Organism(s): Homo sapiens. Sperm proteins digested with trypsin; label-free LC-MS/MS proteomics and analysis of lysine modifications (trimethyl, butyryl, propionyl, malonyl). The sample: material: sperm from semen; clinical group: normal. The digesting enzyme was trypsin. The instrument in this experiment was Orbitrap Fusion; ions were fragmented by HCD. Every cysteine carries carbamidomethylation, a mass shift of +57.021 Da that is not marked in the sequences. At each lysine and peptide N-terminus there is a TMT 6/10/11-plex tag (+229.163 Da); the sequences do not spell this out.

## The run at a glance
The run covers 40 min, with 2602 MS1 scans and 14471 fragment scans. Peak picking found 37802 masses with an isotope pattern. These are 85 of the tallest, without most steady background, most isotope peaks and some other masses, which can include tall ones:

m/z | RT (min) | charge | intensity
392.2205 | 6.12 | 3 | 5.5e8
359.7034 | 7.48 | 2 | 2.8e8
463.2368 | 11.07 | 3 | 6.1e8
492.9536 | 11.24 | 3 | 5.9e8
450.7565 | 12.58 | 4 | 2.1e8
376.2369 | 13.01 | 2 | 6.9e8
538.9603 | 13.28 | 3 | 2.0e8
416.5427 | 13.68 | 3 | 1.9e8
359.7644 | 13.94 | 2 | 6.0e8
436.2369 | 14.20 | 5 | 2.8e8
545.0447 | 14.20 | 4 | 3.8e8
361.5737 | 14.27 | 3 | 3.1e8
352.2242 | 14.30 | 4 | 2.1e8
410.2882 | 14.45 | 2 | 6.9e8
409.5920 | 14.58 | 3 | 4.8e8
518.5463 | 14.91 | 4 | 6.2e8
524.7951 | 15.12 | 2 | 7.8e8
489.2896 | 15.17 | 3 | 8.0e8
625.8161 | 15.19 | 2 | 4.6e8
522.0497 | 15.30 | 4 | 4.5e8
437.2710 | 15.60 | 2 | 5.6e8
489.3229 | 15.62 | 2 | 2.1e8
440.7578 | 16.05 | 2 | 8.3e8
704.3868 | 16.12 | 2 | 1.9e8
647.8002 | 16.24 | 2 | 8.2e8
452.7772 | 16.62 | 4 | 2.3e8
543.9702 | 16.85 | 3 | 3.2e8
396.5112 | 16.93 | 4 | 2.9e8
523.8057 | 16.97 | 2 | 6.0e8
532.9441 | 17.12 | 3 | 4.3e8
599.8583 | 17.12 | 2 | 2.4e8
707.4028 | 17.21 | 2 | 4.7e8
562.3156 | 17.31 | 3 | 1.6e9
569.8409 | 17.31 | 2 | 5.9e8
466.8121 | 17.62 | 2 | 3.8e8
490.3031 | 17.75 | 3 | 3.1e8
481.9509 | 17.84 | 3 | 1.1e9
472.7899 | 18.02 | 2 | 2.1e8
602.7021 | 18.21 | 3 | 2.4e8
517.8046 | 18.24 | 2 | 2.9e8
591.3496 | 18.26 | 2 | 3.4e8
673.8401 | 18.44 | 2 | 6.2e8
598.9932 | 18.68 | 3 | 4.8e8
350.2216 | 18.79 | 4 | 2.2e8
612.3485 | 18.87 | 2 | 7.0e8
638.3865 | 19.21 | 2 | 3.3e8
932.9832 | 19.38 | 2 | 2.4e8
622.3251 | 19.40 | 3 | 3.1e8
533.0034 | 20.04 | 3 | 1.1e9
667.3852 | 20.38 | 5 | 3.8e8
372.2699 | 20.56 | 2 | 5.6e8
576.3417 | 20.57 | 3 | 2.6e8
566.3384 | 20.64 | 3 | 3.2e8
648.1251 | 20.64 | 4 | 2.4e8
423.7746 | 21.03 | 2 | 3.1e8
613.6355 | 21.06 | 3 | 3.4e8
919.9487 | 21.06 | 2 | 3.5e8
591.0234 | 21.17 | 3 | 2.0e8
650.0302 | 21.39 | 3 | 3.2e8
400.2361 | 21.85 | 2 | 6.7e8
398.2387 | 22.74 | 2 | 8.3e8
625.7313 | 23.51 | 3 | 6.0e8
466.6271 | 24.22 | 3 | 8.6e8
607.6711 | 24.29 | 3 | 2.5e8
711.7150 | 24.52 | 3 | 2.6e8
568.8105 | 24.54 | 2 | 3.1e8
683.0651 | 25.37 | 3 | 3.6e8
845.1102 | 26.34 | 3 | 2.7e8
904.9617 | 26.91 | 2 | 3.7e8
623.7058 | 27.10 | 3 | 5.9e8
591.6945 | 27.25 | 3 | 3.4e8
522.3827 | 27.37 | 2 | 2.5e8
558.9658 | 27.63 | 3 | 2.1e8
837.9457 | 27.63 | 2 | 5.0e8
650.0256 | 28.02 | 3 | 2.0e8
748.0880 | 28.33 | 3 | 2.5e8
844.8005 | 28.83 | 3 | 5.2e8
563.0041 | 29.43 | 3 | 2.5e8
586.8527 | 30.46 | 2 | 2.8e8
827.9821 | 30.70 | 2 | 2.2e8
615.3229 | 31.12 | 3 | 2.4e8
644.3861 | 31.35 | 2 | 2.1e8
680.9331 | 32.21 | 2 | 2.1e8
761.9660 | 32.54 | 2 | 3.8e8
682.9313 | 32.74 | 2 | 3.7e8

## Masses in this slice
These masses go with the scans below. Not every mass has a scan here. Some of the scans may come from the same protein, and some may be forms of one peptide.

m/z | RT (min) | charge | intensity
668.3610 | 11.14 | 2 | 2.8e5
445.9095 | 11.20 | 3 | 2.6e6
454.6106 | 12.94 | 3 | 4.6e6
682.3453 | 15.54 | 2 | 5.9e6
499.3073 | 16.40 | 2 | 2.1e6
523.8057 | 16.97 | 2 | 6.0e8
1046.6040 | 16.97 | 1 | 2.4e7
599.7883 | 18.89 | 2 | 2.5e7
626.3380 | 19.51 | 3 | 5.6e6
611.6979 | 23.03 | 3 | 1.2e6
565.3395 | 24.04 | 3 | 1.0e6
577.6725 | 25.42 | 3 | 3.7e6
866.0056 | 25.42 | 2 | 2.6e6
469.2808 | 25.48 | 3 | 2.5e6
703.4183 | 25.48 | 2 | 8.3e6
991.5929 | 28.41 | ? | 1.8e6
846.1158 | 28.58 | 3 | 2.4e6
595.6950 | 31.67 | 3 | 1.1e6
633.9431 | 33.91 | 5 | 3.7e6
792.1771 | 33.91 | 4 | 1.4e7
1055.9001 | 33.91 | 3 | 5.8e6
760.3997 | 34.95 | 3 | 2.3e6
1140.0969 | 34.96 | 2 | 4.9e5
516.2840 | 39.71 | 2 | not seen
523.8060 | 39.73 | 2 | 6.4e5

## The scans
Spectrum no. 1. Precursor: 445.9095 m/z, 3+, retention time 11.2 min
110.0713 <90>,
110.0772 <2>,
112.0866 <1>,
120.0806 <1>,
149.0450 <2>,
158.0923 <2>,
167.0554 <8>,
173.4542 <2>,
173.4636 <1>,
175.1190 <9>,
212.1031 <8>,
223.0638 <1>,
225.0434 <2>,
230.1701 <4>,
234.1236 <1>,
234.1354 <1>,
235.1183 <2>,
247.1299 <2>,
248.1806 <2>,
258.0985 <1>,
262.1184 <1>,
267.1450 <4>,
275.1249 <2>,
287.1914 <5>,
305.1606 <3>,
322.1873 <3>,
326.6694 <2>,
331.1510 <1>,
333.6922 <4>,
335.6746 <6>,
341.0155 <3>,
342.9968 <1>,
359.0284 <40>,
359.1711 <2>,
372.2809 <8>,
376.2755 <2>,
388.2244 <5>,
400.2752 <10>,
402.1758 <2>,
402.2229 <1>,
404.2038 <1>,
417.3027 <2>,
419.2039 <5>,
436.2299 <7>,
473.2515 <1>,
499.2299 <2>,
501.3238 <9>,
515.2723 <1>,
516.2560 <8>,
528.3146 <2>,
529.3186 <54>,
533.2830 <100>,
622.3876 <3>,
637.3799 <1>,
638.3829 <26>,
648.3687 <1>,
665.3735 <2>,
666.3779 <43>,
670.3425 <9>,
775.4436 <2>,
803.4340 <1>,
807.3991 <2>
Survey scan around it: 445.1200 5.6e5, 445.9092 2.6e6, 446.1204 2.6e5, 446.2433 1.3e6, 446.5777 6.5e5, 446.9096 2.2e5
ID: GIEHHPNFR 99%
Source protein: Bifunctional UDP-N-acetylglucosamine 2-epimerase/N-acetylmannosamine kinase (GNE, Q9Y223)
Assignments:
m/z 533.2830: y4+
m/z 110.0713: imm H
m/z 529.3186: b3+
m/z 666.3779: b4+
m/z 638.3829: a4+
m/z 400.2752: b2+
m/z 501.3238: a3+
m/z 670.3425: y5+
m/z 175.1190: y1+
m/z 516.2560: y4-NH3+
m/z 212.1031: int PN
m/z 372.2809: a2+
m/z 436.2299: y3+
m/z 335.6746: y5++
m/z 419.2039: y3-NH3+
m/z 287.1914: b1+
m/z 333.6922: b4++
m/z 230.1701: cleaved tag
m/z 267.1450: y4++
m/z 322.1873: y2+
m/z 305.1606: y2-NH3+
m/z 359.1711: int PNF
m/z 275.1249: int HH
m/z 807.3991: y6+
m/z 158.0923: y1-NH3+
m/z 235.1183: int HP
m/z 247.1299: int HH-CO
m/z 775.4436: a5+
m/z 402.2229: b5++
m/z 234.1236: int NF-CO
m/z 515.2723: y4-H2O+
m/z 120.0806: imm F
m/z 262.1184: int NF
m/z 803.4340: b5+
m/z 404.2038: y6++
m/z 112.0866: imm R-NH3
m/z 648.3687: b4-H2O+

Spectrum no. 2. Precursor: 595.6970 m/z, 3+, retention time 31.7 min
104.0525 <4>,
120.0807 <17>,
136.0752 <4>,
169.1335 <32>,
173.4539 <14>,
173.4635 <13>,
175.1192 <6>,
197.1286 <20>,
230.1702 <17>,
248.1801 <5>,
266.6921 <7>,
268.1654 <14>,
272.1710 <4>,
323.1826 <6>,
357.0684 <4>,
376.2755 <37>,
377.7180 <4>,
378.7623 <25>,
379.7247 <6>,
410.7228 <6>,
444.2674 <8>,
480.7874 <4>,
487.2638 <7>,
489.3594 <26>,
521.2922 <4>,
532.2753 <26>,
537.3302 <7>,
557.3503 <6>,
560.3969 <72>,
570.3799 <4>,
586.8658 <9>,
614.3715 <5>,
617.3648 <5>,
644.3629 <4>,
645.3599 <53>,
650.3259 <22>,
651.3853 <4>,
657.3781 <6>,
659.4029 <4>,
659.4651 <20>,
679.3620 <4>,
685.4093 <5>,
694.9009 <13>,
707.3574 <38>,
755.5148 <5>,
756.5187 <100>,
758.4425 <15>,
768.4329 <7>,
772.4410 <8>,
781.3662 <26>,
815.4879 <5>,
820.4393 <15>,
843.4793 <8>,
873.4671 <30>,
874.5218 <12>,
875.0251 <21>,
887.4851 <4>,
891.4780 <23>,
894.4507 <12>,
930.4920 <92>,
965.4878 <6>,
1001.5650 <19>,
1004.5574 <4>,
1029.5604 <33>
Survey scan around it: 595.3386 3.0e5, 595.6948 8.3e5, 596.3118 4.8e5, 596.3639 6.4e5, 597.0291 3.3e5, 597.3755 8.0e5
ID: AACLLDGVPVALK 99%
Source protein: Serine/threonine-protein kinase Nek7 (NEK7, Q8TDX7)
Assignments:
m/z 756.5187: y5+
m/z 930.4920: b7+
m/z 560.3969: y3+
m/z 645.3599: b4+
m/z 376.2755: y1+
m/z 1029.5604: b8+
m/z 169.1335: int VP-CO
m/z 873.4671: b6+
m/z 489.3594: y2+
m/z 532.2753: b3+
m/z 378.7623: y5++
m/z 197.1286: int VP
m/z 659.4651: y4+
m/z 1001.5650: a8+
m/z 230.1702: cleaved tag
m/z 758.4425: b5+
m/z 268.1654: int PVA
m/z 617.3648: a4+
Likely co-fragmented peptide: GSFGELALMYNTPR, 3+, precursor 595.64. Ions: y1+ 175.1192, y2+ 272.1710, y4+ 487.2638, b3+ 521.2922, y5+ 650.3259, b5+ 707.3574, y6+ 781.3662, b6+ 820.4393, b7+ 891.4780, y7+ 894.4507, y8+ 965.4878, b8+ 1004.5574

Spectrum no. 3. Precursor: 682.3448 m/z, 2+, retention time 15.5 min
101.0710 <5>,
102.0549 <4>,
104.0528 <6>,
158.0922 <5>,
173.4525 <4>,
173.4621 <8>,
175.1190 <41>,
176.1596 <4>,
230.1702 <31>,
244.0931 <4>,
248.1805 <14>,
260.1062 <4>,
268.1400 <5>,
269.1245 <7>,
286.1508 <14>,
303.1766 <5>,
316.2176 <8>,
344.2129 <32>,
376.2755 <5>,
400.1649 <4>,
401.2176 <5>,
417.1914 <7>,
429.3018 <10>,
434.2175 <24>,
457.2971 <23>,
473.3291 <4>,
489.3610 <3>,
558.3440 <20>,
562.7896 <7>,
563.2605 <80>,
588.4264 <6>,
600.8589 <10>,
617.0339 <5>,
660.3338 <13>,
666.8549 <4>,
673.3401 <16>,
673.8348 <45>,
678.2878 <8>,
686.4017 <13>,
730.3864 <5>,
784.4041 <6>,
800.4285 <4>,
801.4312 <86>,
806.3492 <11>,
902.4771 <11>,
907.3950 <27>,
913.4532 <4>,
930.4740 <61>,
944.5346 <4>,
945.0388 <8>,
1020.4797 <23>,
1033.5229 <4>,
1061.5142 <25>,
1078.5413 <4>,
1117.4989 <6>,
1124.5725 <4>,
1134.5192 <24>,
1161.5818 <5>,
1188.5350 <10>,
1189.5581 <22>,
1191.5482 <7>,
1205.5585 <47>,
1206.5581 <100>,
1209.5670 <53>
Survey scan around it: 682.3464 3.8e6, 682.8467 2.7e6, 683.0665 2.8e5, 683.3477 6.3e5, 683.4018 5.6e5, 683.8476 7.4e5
ID: NLTQDEMQR 99%
Source protein: Eukaryotic translation initiation factor 3 subunit A (EIF3A, Q14152)
Assignments:
m/z 801.4312: b5+
m/z 563.2605: y4+
m/z 930.4740: b6+
m/z 673.8348: precursor-NH3++
m/z 175.1190: y1+
m/z 344.2129: b1+
m/z 230.1702: cleaved tag
m/z 907.3950: y7+
m/z 1061.5142: b7+
m/z 434.2175: y3+
m/z 457.2971: b2+
m/z 1020.4797: y8+
m/z 558.3440: b3+
m/z 673.3401: precursor-H2O++
m/z 286.1508: y2-NH3+
m/z 686.4017: b4+
m/z 806.3492: y6+
m/z 902.4771: a6+
m/z 429.3018: a2+
m/z 316.2176: a1+
m/z 678.2878: y5+
m/z 417.1914: y3-NH3+
m/z 104.0528: imm M
m/z 784.4041: b5-NH3+
m/z 303.1766: y2+
m/z 158.0922: y1-NH3+
m/z 101.0710: imm Q
m/z 1033.5229: a7+
m/z 913.4532: b6-NH3+
m/z 260.1062: int MQ
m/z 102.0549: imm E
m/z 244.0931: int QD

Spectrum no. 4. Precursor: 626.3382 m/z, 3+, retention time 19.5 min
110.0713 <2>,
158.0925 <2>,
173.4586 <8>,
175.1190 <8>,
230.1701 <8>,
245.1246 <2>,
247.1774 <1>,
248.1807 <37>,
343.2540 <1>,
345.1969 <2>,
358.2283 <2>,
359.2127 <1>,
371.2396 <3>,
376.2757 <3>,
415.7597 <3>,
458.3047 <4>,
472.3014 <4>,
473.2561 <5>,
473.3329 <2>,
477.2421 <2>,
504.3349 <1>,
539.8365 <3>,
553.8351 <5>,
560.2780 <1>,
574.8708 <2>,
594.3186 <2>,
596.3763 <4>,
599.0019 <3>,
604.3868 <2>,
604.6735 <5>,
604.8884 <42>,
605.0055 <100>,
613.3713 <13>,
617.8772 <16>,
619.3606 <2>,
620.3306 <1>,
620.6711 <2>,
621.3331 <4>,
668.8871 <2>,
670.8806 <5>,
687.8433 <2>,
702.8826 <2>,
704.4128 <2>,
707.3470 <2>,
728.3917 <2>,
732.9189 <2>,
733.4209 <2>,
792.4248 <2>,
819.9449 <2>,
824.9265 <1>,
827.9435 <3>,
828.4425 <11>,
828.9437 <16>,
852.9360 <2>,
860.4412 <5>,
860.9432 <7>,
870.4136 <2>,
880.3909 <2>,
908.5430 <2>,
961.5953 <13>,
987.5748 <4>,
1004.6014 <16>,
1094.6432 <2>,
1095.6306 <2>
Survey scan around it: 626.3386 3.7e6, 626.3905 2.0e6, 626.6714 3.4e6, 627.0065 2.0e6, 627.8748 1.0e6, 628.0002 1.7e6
ID: QDKIYFM[+15.9949]AGSSR 90%
Source protein: Endoplasmin (HSP90B1, P14625)
Assignments:
m/z 605.0055: precursor-CH4SO+++
m/z 230.1701: cleaved tag
m/z 175.1190: y1+
m/z 473.2561: b2+
m/z 553.8351: b5++
m/z 670.8806: y10-CH4SO++
m/z 472.3014: b4++
m/z 415.7597: b3++
m/z 245.1246: y2-NH3+
m/z 870.4136: y8-CH4SO+
m/z 477.2421: y5+
m/z 707.3470: y7-CH4SO+
m/z 702.8826: y10++
m/z 158.0925: y1-NH3+
m/z 358.2283: b1+
m/z 560.2780: y6-CH4SO+
m/z 620.3306: precursor-H2O+++

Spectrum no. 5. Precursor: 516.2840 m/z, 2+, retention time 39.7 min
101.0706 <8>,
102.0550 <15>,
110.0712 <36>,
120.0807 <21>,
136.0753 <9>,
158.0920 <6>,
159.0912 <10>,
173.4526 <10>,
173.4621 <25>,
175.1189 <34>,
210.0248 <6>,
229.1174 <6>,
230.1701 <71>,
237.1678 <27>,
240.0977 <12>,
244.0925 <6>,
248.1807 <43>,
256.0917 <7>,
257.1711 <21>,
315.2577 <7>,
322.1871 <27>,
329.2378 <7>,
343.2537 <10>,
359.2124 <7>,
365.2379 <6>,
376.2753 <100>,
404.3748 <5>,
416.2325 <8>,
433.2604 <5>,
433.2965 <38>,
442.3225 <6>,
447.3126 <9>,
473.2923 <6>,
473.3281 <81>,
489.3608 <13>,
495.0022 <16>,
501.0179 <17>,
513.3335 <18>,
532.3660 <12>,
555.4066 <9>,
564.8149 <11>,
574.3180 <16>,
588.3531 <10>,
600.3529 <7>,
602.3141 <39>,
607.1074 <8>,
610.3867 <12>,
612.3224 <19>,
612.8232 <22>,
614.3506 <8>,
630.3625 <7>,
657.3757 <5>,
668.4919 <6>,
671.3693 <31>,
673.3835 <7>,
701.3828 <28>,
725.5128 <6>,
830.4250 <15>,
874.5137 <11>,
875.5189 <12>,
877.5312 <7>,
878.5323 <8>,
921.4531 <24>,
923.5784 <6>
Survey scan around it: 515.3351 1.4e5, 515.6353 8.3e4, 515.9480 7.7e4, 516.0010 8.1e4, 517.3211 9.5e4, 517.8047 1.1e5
ID: no peptide assigned

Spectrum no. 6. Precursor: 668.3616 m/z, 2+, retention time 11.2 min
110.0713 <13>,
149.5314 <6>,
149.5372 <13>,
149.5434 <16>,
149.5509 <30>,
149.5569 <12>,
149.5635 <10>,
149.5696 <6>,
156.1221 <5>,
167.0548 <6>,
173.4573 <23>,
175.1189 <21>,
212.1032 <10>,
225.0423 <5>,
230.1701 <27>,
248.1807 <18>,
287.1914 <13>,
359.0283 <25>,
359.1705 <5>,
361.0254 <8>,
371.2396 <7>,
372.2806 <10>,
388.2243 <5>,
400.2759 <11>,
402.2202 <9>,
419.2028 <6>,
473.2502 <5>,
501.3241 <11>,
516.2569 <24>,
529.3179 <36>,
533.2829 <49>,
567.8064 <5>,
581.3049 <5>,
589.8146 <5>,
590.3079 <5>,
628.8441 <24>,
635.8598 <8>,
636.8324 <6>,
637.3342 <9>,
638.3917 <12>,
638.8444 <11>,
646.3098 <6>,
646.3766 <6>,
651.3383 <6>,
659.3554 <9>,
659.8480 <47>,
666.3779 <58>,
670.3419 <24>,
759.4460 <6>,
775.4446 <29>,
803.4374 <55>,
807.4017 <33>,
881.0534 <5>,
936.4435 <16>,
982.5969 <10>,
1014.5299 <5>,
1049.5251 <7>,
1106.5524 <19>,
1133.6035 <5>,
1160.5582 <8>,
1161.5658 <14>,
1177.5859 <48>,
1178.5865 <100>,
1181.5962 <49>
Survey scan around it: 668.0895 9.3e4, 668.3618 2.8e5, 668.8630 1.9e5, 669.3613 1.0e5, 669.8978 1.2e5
Same neutral mass as scan 1, in a different charge state and at about the same time. Recurring here: scan 1's b3+, b4+, b5+, b5++, y1+, y4+, y5+ and y6+.
ID: GIEHHPNFR 99%
Source protein: Bifunctional UDP-N-acetylglucosamine 2-epimerase/N-acetylmannosamine kinase (GNE, Q9Y223)
Assignments:
m/z 666.3779: b4+
m/z 803.4374: b5+
m/z 533.2829: y4+
m/z 659.8480: precursor-NH3++
m/z 529.3179: b3+
m/z 807.4017: y6+
m/z 775.4446: a5+
m/z 230.1701: cleaved tag
m/z 670.3419: y5+
m/z 516.2569: y4-NH3+
m/z 175.1189: y1+
m/z 936.4435: y7+
m/z 287.1914: b1+
m/z 110.0713: imm H
m/z 400.2759: b2+
m/z 501.3241: a3+
m/z 372.2806: a2+
m/z 212.1032: int PN
m/z 659.3554: precursor-H2O++
m/z 402.2202: b5++
m/z 1049.5251: y8+
m/z 419.2028: y3-NH3+
m/z 581.3049: b8++
m/z 359.1705: int PNF
m/z 1014.5299: b7+

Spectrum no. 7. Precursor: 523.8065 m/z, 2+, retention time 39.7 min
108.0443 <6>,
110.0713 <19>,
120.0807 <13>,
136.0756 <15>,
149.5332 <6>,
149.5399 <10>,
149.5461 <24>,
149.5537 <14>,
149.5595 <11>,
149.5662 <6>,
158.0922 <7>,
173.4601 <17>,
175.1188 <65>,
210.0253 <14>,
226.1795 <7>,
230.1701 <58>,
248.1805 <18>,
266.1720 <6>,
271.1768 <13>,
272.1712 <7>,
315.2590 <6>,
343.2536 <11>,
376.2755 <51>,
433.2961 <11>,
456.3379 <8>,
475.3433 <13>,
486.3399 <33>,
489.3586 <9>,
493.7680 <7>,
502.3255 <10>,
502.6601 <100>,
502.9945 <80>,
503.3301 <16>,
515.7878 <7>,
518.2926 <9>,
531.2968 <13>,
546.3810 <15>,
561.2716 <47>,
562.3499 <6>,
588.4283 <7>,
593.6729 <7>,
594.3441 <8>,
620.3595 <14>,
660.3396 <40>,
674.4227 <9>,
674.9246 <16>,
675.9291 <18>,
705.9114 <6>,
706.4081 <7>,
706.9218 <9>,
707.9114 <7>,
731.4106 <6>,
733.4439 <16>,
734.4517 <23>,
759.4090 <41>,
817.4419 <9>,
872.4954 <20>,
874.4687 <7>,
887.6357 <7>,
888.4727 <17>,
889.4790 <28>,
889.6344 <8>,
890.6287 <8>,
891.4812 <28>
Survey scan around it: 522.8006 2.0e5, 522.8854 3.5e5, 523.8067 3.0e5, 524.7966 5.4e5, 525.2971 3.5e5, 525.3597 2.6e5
ID: SEDVVLR 95%
Source protein: Acrosin-binding protein (ACRBP, Q8NEB7)
Assignments:
m/z 175.1188: y1+
m/z 230.1701: cleaved tag
m/z 561.2716: b3+
m/z 759.4090: b5+
m/z 660.3396: b4+
m/z 486.3399: y4+
m/z 872.4954: b6+
m/z 271.1768: y2-NH3+
m/z 158.0922: y1-NH3+
m/z 731.4106: a5+

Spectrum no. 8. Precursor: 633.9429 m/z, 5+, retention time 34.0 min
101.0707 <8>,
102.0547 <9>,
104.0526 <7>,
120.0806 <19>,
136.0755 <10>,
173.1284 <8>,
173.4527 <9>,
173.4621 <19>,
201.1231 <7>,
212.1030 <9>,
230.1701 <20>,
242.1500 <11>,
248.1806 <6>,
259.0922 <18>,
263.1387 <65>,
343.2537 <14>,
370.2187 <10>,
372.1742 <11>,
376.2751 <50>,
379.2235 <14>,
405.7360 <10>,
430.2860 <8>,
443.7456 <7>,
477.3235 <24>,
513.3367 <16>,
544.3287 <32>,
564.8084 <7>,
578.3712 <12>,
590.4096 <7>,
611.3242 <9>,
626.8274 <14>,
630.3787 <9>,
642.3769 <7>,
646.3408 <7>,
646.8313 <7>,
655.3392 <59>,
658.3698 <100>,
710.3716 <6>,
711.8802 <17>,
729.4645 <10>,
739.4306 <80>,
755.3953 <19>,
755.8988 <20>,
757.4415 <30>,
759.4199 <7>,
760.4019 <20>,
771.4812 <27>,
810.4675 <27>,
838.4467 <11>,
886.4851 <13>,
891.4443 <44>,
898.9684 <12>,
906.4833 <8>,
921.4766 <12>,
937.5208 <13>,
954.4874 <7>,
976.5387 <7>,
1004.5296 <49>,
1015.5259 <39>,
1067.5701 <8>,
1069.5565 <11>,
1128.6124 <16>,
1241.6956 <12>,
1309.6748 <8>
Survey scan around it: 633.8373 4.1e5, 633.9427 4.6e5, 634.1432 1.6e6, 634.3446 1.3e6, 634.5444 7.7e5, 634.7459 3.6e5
ID: LSNNVEELLQSSLSLGGQEQAPEHK 99%
Source protein: Acrosin-binding protein (ACRBP, Q8NEB7)
Assignments:
m/z 658.3698: b4+
m/z 739.4306: y4+
m/z 655.3392: y10++
m/z 376.2751: y1+
m/z 1015.5259: b7+
m/z 544.3287: b3+
m/z 757.4415: b5+
m/z 810.4675: y5+
m/z 230.1701: cleaved tag
m/z 755.8988: y12++ M+1
m/z 755.3953: y12++
m/z 259.0922: int EE
m/z 711.8802: y11++
m/z 1128.6124: b8+
m/z 513.3367: y2+
m/z 343.2537: b1+
m/z 626.8274: y9++
m/z 886.4851: b6+
m/z 1241.6956: b9+
m/z 898.9684: y15++
m/z 372.1742: int EEL
m/z 242.1500: int LQ
m/z 370.2187: y4++
m/z 405.7360: y5++
m/z 630.3787: a4+
m/z 102.0547: imm E
m/z 173.1284: int SL-CO
m/z 101.0707: imm Q
m/z 1309.6748: y10+
m/z 1067.5701: y7+
m/z 430.2860: b2+
m/z 201.1231: int SL
m/z 646.8313: y10-NH3++
m/z 642.3769: y3+
m/z 954.4874: y16-NH3++

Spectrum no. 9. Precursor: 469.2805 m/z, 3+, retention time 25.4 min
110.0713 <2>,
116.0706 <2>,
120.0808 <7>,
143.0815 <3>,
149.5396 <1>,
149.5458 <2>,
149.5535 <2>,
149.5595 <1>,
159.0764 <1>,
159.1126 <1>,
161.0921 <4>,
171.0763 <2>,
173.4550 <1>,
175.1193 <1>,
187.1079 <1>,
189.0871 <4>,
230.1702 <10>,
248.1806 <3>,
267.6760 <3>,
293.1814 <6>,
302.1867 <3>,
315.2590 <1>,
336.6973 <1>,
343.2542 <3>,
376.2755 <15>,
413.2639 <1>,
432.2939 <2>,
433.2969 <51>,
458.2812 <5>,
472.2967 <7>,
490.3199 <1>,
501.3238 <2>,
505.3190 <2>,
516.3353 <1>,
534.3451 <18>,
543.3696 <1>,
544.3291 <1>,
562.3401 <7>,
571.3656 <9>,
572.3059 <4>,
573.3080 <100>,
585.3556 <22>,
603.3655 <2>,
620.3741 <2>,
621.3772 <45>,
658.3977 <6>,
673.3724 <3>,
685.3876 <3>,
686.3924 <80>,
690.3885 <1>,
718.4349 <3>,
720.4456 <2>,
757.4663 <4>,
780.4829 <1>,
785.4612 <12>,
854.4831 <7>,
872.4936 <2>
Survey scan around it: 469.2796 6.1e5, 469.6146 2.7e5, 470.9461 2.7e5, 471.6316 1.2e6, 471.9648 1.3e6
ID: LDDLVSTGK 99%
Source protein: ATP-dependent RNA helicase DDX1 (DDX1, Q92499)
Assignments:
m/z 573.3080: b3+
m/z 686.3924: b4+
m/z 433.2969: y2+
m/z 621.3772: y4+
m/z 534.3451: y3+
m/z 376.2755: y1+
m/z 785.4612: b5+
m/z 230.1702: cleaved tag
m/z 854.4831: b6-H2O+
m/z 658.3977: a4+
m/z 458.2812: b2+
m/z 161.0921: int ST-CO
m/z 757.4663: a5+
m/z 189.0871: int ST
m/z 343.2542: b1+
m/z 302.1867: y4-H2O++
m/z 267.6760: y3++
m/z 603.3655: y4-H2O+
m/z 872.4936: b6+
m/z 171.0763: int ST-H2O
m/z 720.4456: y5+
m/z 516.3353: y3-H2O+
m/z 315.2590: a1+
m/z 187.1079: int VS
m/z 159.0764: int TG
m/z 159.1126: int VS-CO

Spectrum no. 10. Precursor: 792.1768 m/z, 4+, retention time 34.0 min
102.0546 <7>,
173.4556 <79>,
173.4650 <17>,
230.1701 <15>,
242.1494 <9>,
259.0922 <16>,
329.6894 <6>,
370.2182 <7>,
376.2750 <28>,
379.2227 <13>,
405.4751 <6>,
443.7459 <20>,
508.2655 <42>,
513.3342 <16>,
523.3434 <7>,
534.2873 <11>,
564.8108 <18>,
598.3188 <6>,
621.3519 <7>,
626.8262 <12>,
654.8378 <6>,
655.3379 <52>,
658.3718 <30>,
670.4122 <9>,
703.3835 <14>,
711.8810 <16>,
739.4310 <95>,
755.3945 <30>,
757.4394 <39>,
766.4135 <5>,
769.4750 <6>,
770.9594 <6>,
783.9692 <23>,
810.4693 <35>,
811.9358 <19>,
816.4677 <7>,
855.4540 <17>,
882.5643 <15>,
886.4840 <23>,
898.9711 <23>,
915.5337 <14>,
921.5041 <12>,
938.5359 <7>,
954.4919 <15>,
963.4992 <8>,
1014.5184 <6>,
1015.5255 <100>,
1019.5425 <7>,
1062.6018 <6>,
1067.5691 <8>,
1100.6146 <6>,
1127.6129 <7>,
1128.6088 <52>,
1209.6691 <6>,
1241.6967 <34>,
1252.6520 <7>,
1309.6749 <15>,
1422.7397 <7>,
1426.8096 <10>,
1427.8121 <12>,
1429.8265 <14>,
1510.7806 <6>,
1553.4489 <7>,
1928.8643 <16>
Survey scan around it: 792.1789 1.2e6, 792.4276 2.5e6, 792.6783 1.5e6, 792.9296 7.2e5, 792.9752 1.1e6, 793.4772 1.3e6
Same neutral mass as scan 8, at another charge and at about the same time. The peaks in common include scan 8's y5+, y7+, y9++, y10+, y10++, y11++, y12++ and y15++.
ID: LSNNVEELLQSSLSLGGQEQAPEHK 99%
Source protein: Acrosin-binding protein (ACRBP, Q8NEB7)
Assignments:
m/z 1015.5255: b7+
m/z 739.4310: y4+
m/z 655.3379: y10++
m/z 1128.6088: b8+
m/z 757.4394: b5+
m/z 810.4693: y5+
m/z 1241.6967: b9+
m/z 755.3945: y12++
m/z 658.3718: b4+
m/z 376.2750: y1+
m/z 886.4840: b6+
m/z 898.9711: y15++
m/z 811.9358: y13++
m/z 855.4540: y14++
m/z 259.0922: int EE
m/z 711.8810: y11++
m/z 513.3342: y2+
m/z 954.4919: y16-NH3++
m/z 1309.6749: y10+
m/z 230.1701: cleaved tag
m/z 626.8262: y9++
m/z 921.5041: y6-NH3+
m/z 534.2873: y7++
m/z 242.1494: int LQ
m/z 1067.5691: y7+
m/z 370.2182: y4++
m/z 102.0546: imm E
m/z 1019.5425: y17++
m/z 1252.6520: y9+
m/z 598.3188: y8++
m/z 1100.6146: a8+

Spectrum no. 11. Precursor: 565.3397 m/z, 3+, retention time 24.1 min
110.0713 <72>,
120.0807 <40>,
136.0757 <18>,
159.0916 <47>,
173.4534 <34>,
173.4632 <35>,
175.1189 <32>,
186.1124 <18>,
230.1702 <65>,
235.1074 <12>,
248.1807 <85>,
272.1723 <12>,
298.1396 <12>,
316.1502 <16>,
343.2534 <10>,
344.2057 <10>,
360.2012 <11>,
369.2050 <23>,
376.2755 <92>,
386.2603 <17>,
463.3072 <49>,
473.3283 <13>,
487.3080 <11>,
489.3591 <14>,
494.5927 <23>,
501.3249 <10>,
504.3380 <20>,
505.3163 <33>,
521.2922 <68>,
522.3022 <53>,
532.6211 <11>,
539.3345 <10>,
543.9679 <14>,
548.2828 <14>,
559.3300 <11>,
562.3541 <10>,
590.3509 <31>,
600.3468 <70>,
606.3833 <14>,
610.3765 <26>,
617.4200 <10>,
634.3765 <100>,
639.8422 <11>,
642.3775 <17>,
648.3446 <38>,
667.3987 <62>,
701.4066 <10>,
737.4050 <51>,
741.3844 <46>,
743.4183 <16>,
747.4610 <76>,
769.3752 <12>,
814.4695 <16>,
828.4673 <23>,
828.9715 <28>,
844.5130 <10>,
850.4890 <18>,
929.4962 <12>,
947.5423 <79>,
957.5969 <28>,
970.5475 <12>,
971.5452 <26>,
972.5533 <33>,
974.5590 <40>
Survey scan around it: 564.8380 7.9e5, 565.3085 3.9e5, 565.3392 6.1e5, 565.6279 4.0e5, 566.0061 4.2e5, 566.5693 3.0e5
ID: YQILPLHSQIPR 90%
Source protein: ATP-dependent RNA helicase A (DHX9, Q08211)
Assignments:
m/z 634.3765: b3+
m/z 947.5423: y8+
m/z 747.4610: b4+
m/z 110.0713: imm H
m/z 600.3468: y5+
m/z 521.2922: b2+
m/z 230.1702: cleaved tag
m/z 522.3022: y9-NH3++
m/z 737.4050: y6+
m/z 175.1189: y1+
m/z 957.5969: b6+
m/z 369.2050: y6++
m/z 850.4890: y7+
m/z 136.0757: imm Y
m/z 642.3775: y11-H2O++
m/z 606.3833: a3+
m/z 272.1723: y2+
m/z 360.2012: y6-H2O++
m/z 559.3300: precursor-H2O+++
m/z 844.5130: b5+

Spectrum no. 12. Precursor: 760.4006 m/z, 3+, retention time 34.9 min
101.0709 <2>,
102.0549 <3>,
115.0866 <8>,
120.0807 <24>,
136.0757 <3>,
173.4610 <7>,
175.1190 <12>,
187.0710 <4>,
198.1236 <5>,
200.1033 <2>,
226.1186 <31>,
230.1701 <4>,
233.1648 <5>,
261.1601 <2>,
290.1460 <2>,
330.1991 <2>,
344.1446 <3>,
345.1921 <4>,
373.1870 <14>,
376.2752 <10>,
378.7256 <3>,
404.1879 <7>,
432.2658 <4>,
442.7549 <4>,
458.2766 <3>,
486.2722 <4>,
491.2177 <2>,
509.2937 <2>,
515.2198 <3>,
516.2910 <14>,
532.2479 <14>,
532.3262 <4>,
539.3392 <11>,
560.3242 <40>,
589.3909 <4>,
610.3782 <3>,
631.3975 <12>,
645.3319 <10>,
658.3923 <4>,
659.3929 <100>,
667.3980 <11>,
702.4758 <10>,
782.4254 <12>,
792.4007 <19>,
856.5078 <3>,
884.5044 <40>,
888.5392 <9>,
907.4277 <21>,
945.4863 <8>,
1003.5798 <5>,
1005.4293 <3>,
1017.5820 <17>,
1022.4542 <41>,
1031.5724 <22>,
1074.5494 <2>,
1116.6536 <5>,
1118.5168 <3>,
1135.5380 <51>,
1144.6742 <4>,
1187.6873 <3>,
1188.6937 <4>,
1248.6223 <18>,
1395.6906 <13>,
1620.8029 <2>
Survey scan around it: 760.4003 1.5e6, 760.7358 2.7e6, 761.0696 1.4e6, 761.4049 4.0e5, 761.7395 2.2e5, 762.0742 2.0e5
ID: TTQVPQFILDDFIQNDR 99%
Source protein: ATP-dependent RNA helicase A (DHX9, Q08211)
Assignments:
m/z 659.3929: b4+
m/z 1135.5380: y9+
m/z 1022.4542: y8+
m/z 560.3242: b3+
m/z 884.5044: b6+
m/z 226.1186: int PQ
m/z 120.0807: imm F
m/z 1031.5724: b7+
m/z 907.4277: y7+
m/z 792.4007: y6+
m/z 1248.6223: y10+
m/z 373.1870: int PQF
m/z 532.2479: y4+
m/z 1395.6906: y11+
m/z 631.3975: a4+
m/z 175.1190: y1+
m/z 645.3319: y5+
m/z 404.1879: y3+
m/z 198.1236: int PQ-CO
m/z 233.1648: int FI-CO
m/z 1003.5798: a7+
m/z 532.3262: a3+
m/z 432.2658: b2+
m/z 230.1701: cleaved tag
m/z 486.2722: int PQFI
m/z 344.1446: int LDD
m/z 856.5078: a6+
m/z 515.2198: y4-NH3+
m/z 1005.4293: y8-NH3+
m/z 1118.5168: y9-NH3+
m/z 290.1460: y2+
m/z 491.2177: int LDDF
m/z 1620.8029: y13+
m/z 101.0709: imm Q
m/z 261.1601: int FI

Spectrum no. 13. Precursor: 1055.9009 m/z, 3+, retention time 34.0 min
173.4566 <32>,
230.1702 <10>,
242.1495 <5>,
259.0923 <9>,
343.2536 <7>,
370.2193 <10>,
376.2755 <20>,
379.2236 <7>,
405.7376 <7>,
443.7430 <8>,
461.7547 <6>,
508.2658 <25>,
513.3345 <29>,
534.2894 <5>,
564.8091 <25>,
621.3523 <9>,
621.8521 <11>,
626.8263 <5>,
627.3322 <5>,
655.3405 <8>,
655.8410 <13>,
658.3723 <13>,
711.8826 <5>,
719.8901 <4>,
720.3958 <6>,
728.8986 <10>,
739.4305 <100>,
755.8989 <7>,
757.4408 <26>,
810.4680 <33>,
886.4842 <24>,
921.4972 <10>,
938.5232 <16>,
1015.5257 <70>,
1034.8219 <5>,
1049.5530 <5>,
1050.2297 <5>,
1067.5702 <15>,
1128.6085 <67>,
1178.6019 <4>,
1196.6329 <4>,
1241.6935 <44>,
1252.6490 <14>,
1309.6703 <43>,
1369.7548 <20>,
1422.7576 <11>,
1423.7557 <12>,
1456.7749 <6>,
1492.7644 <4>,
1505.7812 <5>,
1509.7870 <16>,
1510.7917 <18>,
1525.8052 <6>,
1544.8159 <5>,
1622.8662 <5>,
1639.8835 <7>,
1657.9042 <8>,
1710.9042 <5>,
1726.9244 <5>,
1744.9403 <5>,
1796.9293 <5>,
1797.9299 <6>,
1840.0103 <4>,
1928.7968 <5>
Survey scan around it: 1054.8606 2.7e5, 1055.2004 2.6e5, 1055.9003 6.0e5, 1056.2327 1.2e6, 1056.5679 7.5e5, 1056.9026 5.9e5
Same neutral mass as scan 8, in a different charge state and at about the same time. Shared peaks include scan 8's y4++, y5+, y5++, y7+, y9++, y10+, y10++ and y11++.
ID: LSNNVEELLQSSLSLGGQEQAPEHK 99%
Source protein: Acrosin-binding protein (ACRBP, Q8NEB7)
Assignments:
m/z 739.4305: y4+
m/z 1015.5257: b7+
m/z 1128.6085: b8+
m/z 1241.6935: b9+
m/z 1309.6703: y10+
m/z 810.4680: y5+
m/z 513.3345: y2+
m/z 757.4408: b5+
m/z 886.4842: b6+
m/z 376.2755: y1+
m/z 1369.7548: b10+
m/z 1510.7917: y12+ M+1
m/z 938.5232: y6+
m/z 1509.7870: y12+
m/z 1067.5702: y7+
m/z 1252.6490: y9+
m/z 658.3723: b4+
m/z 1423.7557: y11+ M+1
m/z 1422.7576: y11+
m/z 370.2193: y4++
m/z 921.4972: y6-NH3+
m/z 230.1702: cleaved tag
m/z 259.0923: int EE
m/z 655.3405: y10++
m/z 405.7376: y5++
m/z 343.2536: b1+
m/z 1639.8835: b13-NH3+
m/z 1797.9299: y15+ M+1
m/z 1456.7749: b11+
m/z 1525.8052: b12-H2O+
m/z 1049.5530: y7-H2O+
m/z 1622.8662: y13+
m/z 627.3322: y9++ M+1
m/z 242.1495: int LQ
m/z 534.2894: y7++
m/z 711.8826: y11++
m/z 1050.2297: precursor-NH3+++
m/z 1796.9293: y15+
m/z 626.8263: y9++
m/z 1178.6019: y8-NH3+
m/z 1492.7644: y12-NH3+

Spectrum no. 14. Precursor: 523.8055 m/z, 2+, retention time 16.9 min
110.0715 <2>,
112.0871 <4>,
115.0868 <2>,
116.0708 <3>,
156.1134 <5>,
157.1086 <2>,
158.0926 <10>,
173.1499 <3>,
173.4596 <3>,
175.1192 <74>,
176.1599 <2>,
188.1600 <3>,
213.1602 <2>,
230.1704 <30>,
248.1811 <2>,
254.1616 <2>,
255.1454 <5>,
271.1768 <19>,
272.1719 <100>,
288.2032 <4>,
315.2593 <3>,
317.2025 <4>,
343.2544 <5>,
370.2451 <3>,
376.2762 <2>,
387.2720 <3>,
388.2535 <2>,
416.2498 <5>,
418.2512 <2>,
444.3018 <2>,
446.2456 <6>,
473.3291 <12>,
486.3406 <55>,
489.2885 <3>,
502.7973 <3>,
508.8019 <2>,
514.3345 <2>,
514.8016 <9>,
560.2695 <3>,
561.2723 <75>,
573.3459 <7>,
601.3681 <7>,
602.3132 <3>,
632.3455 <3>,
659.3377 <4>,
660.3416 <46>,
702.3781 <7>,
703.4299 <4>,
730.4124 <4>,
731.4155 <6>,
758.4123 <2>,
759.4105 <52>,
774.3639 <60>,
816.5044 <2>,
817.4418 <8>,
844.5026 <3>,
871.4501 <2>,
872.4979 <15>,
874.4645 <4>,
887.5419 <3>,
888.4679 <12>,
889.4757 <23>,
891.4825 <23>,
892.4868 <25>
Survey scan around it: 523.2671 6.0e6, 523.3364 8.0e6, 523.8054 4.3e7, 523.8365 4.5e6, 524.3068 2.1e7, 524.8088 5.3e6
The same precursor as scan 7, but 23 min earlier. Recurring here: scan 7's b3+, b4+, b5+, b6+, y1+ and y4+.
ID: SEDVVLR 99%
Source protein: Acrosin-binding protein (ACRBP, Q8NEB7)
Assignments:
m/z 561.2723: b3+
m/z 175.1192: y1+
m/z 486.3406: y4+
m/z 759.4105: b5+
m/z 660.3416: b4+
m/z 230.1704: cleaved tag
m/z 271.1768: y2-NH3+
m/z 872.4979: b6+
m/z 158.0926: y1-NH3+
m/z 514.8016: precursor-H2O++
m/z 601.3681: y5+
m/z 446.2456: b2+
m/z 731.4155: a5+
m/z 730.4124: y6+
m/z 317.2025: b1+
m/z 288.2032: y2+
m/z 112.0871: imm R-NH3
m/z 387.2720: y3+
m/z 370.2451: y3-NH3+
m/z 844.5026: a6+
m/z 632.3455: a4+
m/z 418.2512: a2+
m/z 157.1086: y1-H2O+
m/z 213.1602: int VL

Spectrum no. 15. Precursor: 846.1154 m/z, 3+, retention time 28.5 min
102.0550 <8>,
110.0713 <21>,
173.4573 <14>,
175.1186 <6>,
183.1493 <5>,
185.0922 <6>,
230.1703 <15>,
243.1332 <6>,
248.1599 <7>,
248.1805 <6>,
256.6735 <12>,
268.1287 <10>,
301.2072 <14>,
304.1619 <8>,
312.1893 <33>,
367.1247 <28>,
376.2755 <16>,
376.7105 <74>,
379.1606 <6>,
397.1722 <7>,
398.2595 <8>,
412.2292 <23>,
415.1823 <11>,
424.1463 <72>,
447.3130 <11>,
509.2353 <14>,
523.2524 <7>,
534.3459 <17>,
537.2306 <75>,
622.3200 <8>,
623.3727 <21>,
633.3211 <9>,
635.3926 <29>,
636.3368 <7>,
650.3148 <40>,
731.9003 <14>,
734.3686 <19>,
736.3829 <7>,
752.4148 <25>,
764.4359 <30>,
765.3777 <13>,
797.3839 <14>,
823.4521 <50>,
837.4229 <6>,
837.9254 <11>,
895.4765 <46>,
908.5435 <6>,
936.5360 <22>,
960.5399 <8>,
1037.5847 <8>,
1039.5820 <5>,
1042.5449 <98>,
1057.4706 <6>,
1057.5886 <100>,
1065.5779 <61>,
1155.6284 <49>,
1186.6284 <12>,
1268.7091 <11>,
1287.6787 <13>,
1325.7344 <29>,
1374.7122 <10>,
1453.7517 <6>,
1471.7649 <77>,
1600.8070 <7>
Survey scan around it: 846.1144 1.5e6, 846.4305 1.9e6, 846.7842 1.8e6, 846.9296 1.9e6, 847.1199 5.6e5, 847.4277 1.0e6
ID: APPQEALEPSTEPLLTTVEER 99%
Source protein: Spermatogenesis-associated protein 32 (SPATA32, Q96LK8)
Assignments:
m/z 1057.5886: y9+
m/z 1471.7649: y13+
m/z 1065.5779: b8+
m/z 823.4521: b6+
m/z 752.4148: b5+
m/z 936.5360: b7+
m/z 623.3727: b4+
m/z 734.3686: y6+
m/z 230.1703: cleaved tag
m/z 301.2072: b1+
m/z 1287.6787: y11+
m/z 1186.6284: y10+
m/z 415.1823: int EPST
m/z 1374.7122: y12+
m/z 633.3211: y5+
m/z 1037.5847: a8+
m/z 398.2595: b2+
m/z 304.1619: y2+
m/z 102.0550: imm E
m/z 960.5399: y8+
m/z 736.3829: y13++
m/z 1600.8070: y14+
m/z 523.2524: int PPQEA
m/z 636.3368: int PPQEAL
m/z 1453.7517: y13-H2O+
m/z 175.1186: y1+
m/z 908.5435: a7+
m/z 1039.5820: y9-H2O+

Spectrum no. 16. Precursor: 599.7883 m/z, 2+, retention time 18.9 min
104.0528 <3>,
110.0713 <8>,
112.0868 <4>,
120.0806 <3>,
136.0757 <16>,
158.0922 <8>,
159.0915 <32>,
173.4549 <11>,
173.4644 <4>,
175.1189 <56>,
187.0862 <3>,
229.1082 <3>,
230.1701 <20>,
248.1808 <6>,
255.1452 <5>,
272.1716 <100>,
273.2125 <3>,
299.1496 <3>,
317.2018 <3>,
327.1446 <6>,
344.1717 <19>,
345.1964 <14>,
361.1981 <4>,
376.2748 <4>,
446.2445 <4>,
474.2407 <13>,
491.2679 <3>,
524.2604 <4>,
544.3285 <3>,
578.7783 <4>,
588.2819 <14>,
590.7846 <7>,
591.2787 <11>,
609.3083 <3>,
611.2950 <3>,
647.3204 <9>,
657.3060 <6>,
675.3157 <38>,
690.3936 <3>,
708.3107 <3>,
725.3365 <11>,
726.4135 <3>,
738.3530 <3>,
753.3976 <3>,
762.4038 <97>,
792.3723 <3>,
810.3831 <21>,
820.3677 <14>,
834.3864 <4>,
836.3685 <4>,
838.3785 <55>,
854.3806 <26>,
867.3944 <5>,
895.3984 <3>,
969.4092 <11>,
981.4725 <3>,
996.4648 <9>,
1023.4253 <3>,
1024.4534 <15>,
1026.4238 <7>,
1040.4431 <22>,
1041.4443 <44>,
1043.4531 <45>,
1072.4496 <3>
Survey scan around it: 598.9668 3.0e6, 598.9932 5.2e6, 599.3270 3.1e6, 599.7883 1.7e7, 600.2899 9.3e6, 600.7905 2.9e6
ID: DENSYWR 99%
Source protein: Acrosin-binding protein (ACRBP, Q8NEB7)
Assignments:
m/z 175.1189: y1+
m/z 838.3785: b5+
m/z 675.3157: b4+
m/z 159.0915: imm W
m/z 854.3806: y6+
m/z 810.3831: a5+
m/z 230.1701: cleaved tag
m/z 344.1717: y2-NH3+
m/z 136.0757: imm Y
m/z 1024.4534: b6+
m/z 588.2819: b3+
m/z 820.3677: b5-H2O+
m/z 345.1964: b1+
m/z 474.2407: b2+
m/z 591.2787: precursor-NH3++
m/z 725.3365: y5+
m/z 647.3204: a4+
m/z 996.4648: a6+
m/z 158.0922: y1-NH3+
m/z 590.7846: precursor-H2O++
m/z 657.3060: b4-H2O+
m/z 112.0868: imm R-NH3
m/z 524.2604: y3+
m/z 361.1981: y2+
m/z 446.2445: a2+
m/z 836.3685: y6-H2O+
m/z 317.2018: a1+
m/z 611.2950: y4+
m/z 708.3107: y5-NH3+

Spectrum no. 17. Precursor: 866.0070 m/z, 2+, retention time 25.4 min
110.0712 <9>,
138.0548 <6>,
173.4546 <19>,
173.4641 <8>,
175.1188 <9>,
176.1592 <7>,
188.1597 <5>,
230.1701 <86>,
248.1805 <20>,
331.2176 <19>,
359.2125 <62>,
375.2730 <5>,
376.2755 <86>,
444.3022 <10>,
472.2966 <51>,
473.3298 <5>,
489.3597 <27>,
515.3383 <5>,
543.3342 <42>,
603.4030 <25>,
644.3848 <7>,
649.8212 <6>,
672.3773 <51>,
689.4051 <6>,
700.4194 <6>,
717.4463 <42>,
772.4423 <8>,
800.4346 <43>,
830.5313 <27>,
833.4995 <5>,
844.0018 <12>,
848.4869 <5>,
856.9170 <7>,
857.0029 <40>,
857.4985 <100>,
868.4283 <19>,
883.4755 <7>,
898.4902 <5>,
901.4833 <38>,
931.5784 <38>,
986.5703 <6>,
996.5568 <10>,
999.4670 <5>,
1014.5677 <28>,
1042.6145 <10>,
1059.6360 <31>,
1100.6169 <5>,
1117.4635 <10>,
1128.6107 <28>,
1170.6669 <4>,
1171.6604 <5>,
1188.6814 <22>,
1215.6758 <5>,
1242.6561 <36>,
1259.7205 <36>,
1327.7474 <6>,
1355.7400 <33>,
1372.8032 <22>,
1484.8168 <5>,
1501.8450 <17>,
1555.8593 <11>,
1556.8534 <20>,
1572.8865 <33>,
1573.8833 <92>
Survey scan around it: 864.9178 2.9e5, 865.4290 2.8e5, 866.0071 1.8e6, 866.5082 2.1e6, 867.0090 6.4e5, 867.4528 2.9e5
ID: ELAEQTLNNIK 99%
Source protein: ATP-dependent RNA helicase DDX1 (DDX1, Q92499)
Assignments:
m/z 857.4985: precursor-NH3++
m/z 376.2755: y1+
m/z 230.1701: cleaved tag
m/z 359.2125: b1+
m/z 472.2966: b2+
m/z 672.3773: b4+
m/z 800.4346: b5+
m/z 543.3342: b3+
m/z 717.4463: y4+
m/z 857.0029: precursor-H2O++
m/z 931.5784: y6+
m/z 901.4833: b6+
m/z 1242.6561: b9+
m/z 1259.7205: y9+
m/z 1355.7400: b10+
m/z 1059.6360: y7+
m/z 1128.6107: b8+
m/z 1014.5677: b7+
m/z 489.3597: y2+
m/z 830.5313: y5+
m/z 603.4030: y3+
m/z 1372.8032: y10+
m/z 1188.6814: y8+
m/z 331.2176: a1+
m/z 1042.6145: y7-NH3+
m/z 444.3022: a2+
m/z 996.5568: b7-H2O+
m/z 772.4423: a5+
m/z 883.4755: b6-H2O+
m/z 644.3848: a4+
m/z 1327.7474: a10+
m/z 700.4194: y4-NH3+
m/z 986.5703: a7+
m/z 1171.6604: y8-NH3+
m/z 515.3383: a3+
m/z 1100.6169: a8+
m/z 1170.6669: y8-H2O+

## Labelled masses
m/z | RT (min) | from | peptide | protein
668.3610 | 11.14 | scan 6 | GIEHHPNFR | GNE
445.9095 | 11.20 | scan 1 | GIEHHPNFR | GNE
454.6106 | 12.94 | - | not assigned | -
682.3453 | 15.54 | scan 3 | NLTQDEMQR | EIF3A
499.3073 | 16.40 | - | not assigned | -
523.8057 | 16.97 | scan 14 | SEDVVLR | ACRBP
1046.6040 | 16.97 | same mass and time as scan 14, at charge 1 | SEDVVLR | ACRBP
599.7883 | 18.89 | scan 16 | DENSYWR | ACRBP
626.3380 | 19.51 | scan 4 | QDKIYFM[+15.9949]AGSSR | HSP90B1
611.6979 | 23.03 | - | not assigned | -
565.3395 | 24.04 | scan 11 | YQILPLHSQIPR | DHX9
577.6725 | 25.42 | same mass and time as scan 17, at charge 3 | ELAEQTLNNIK | DDX1
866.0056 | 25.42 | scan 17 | ELAEQTLNNIK | DDX1
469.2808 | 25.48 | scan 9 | LDDLVSTGK | DDX1
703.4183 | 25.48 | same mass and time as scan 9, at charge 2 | LDDLVSTGK | DDX1
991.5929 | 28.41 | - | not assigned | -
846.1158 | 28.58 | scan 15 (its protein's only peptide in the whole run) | APPQEALEPSTEPLLTTVEER | SPATA32 (rests on one peptide)
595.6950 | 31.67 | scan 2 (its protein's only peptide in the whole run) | AACLLDGVPVALK | NEK7 (rests on one peptide)
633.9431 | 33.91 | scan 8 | LSNNVEELLQSSLSLGGQEQAPEHK | ACRBP
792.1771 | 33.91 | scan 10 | LSNNVEELLQSSLSLGGQEQAPEHK | ACRBP
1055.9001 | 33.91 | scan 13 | LSNNVEELLQSSLSLGGQEQAPEHK | ACRBP
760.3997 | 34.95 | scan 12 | TTQVPQFILDDFIQNDR | DHX9
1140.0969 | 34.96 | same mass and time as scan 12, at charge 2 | TTQVPQFILDDFIQNDR | DHX9
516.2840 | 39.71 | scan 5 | not assigned | -
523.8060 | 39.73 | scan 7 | SEDVVLR | ACRBP

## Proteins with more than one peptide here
- Scans 7, 8, 10, 13, 14 and 16: 3 peptides of Acrosin-binding protein (ACRBP, Q8NEB7). These scans cover residues 172-196, 303-309 and 523-529 of its 543 residues.
- Scans 9 and 17: 2 peptides of ATP-dependent RNA helicase DDX1 (DDX1, Q92499). These scans cover residues 297-307 and 350-358 of its 740 residues.
- Scans 11 and 12: 2 peptides of ATP-dependent RNA helicase A (DHX9, Q08211). These scans cover residues 418-434 and 681-692 of its 1270 residues.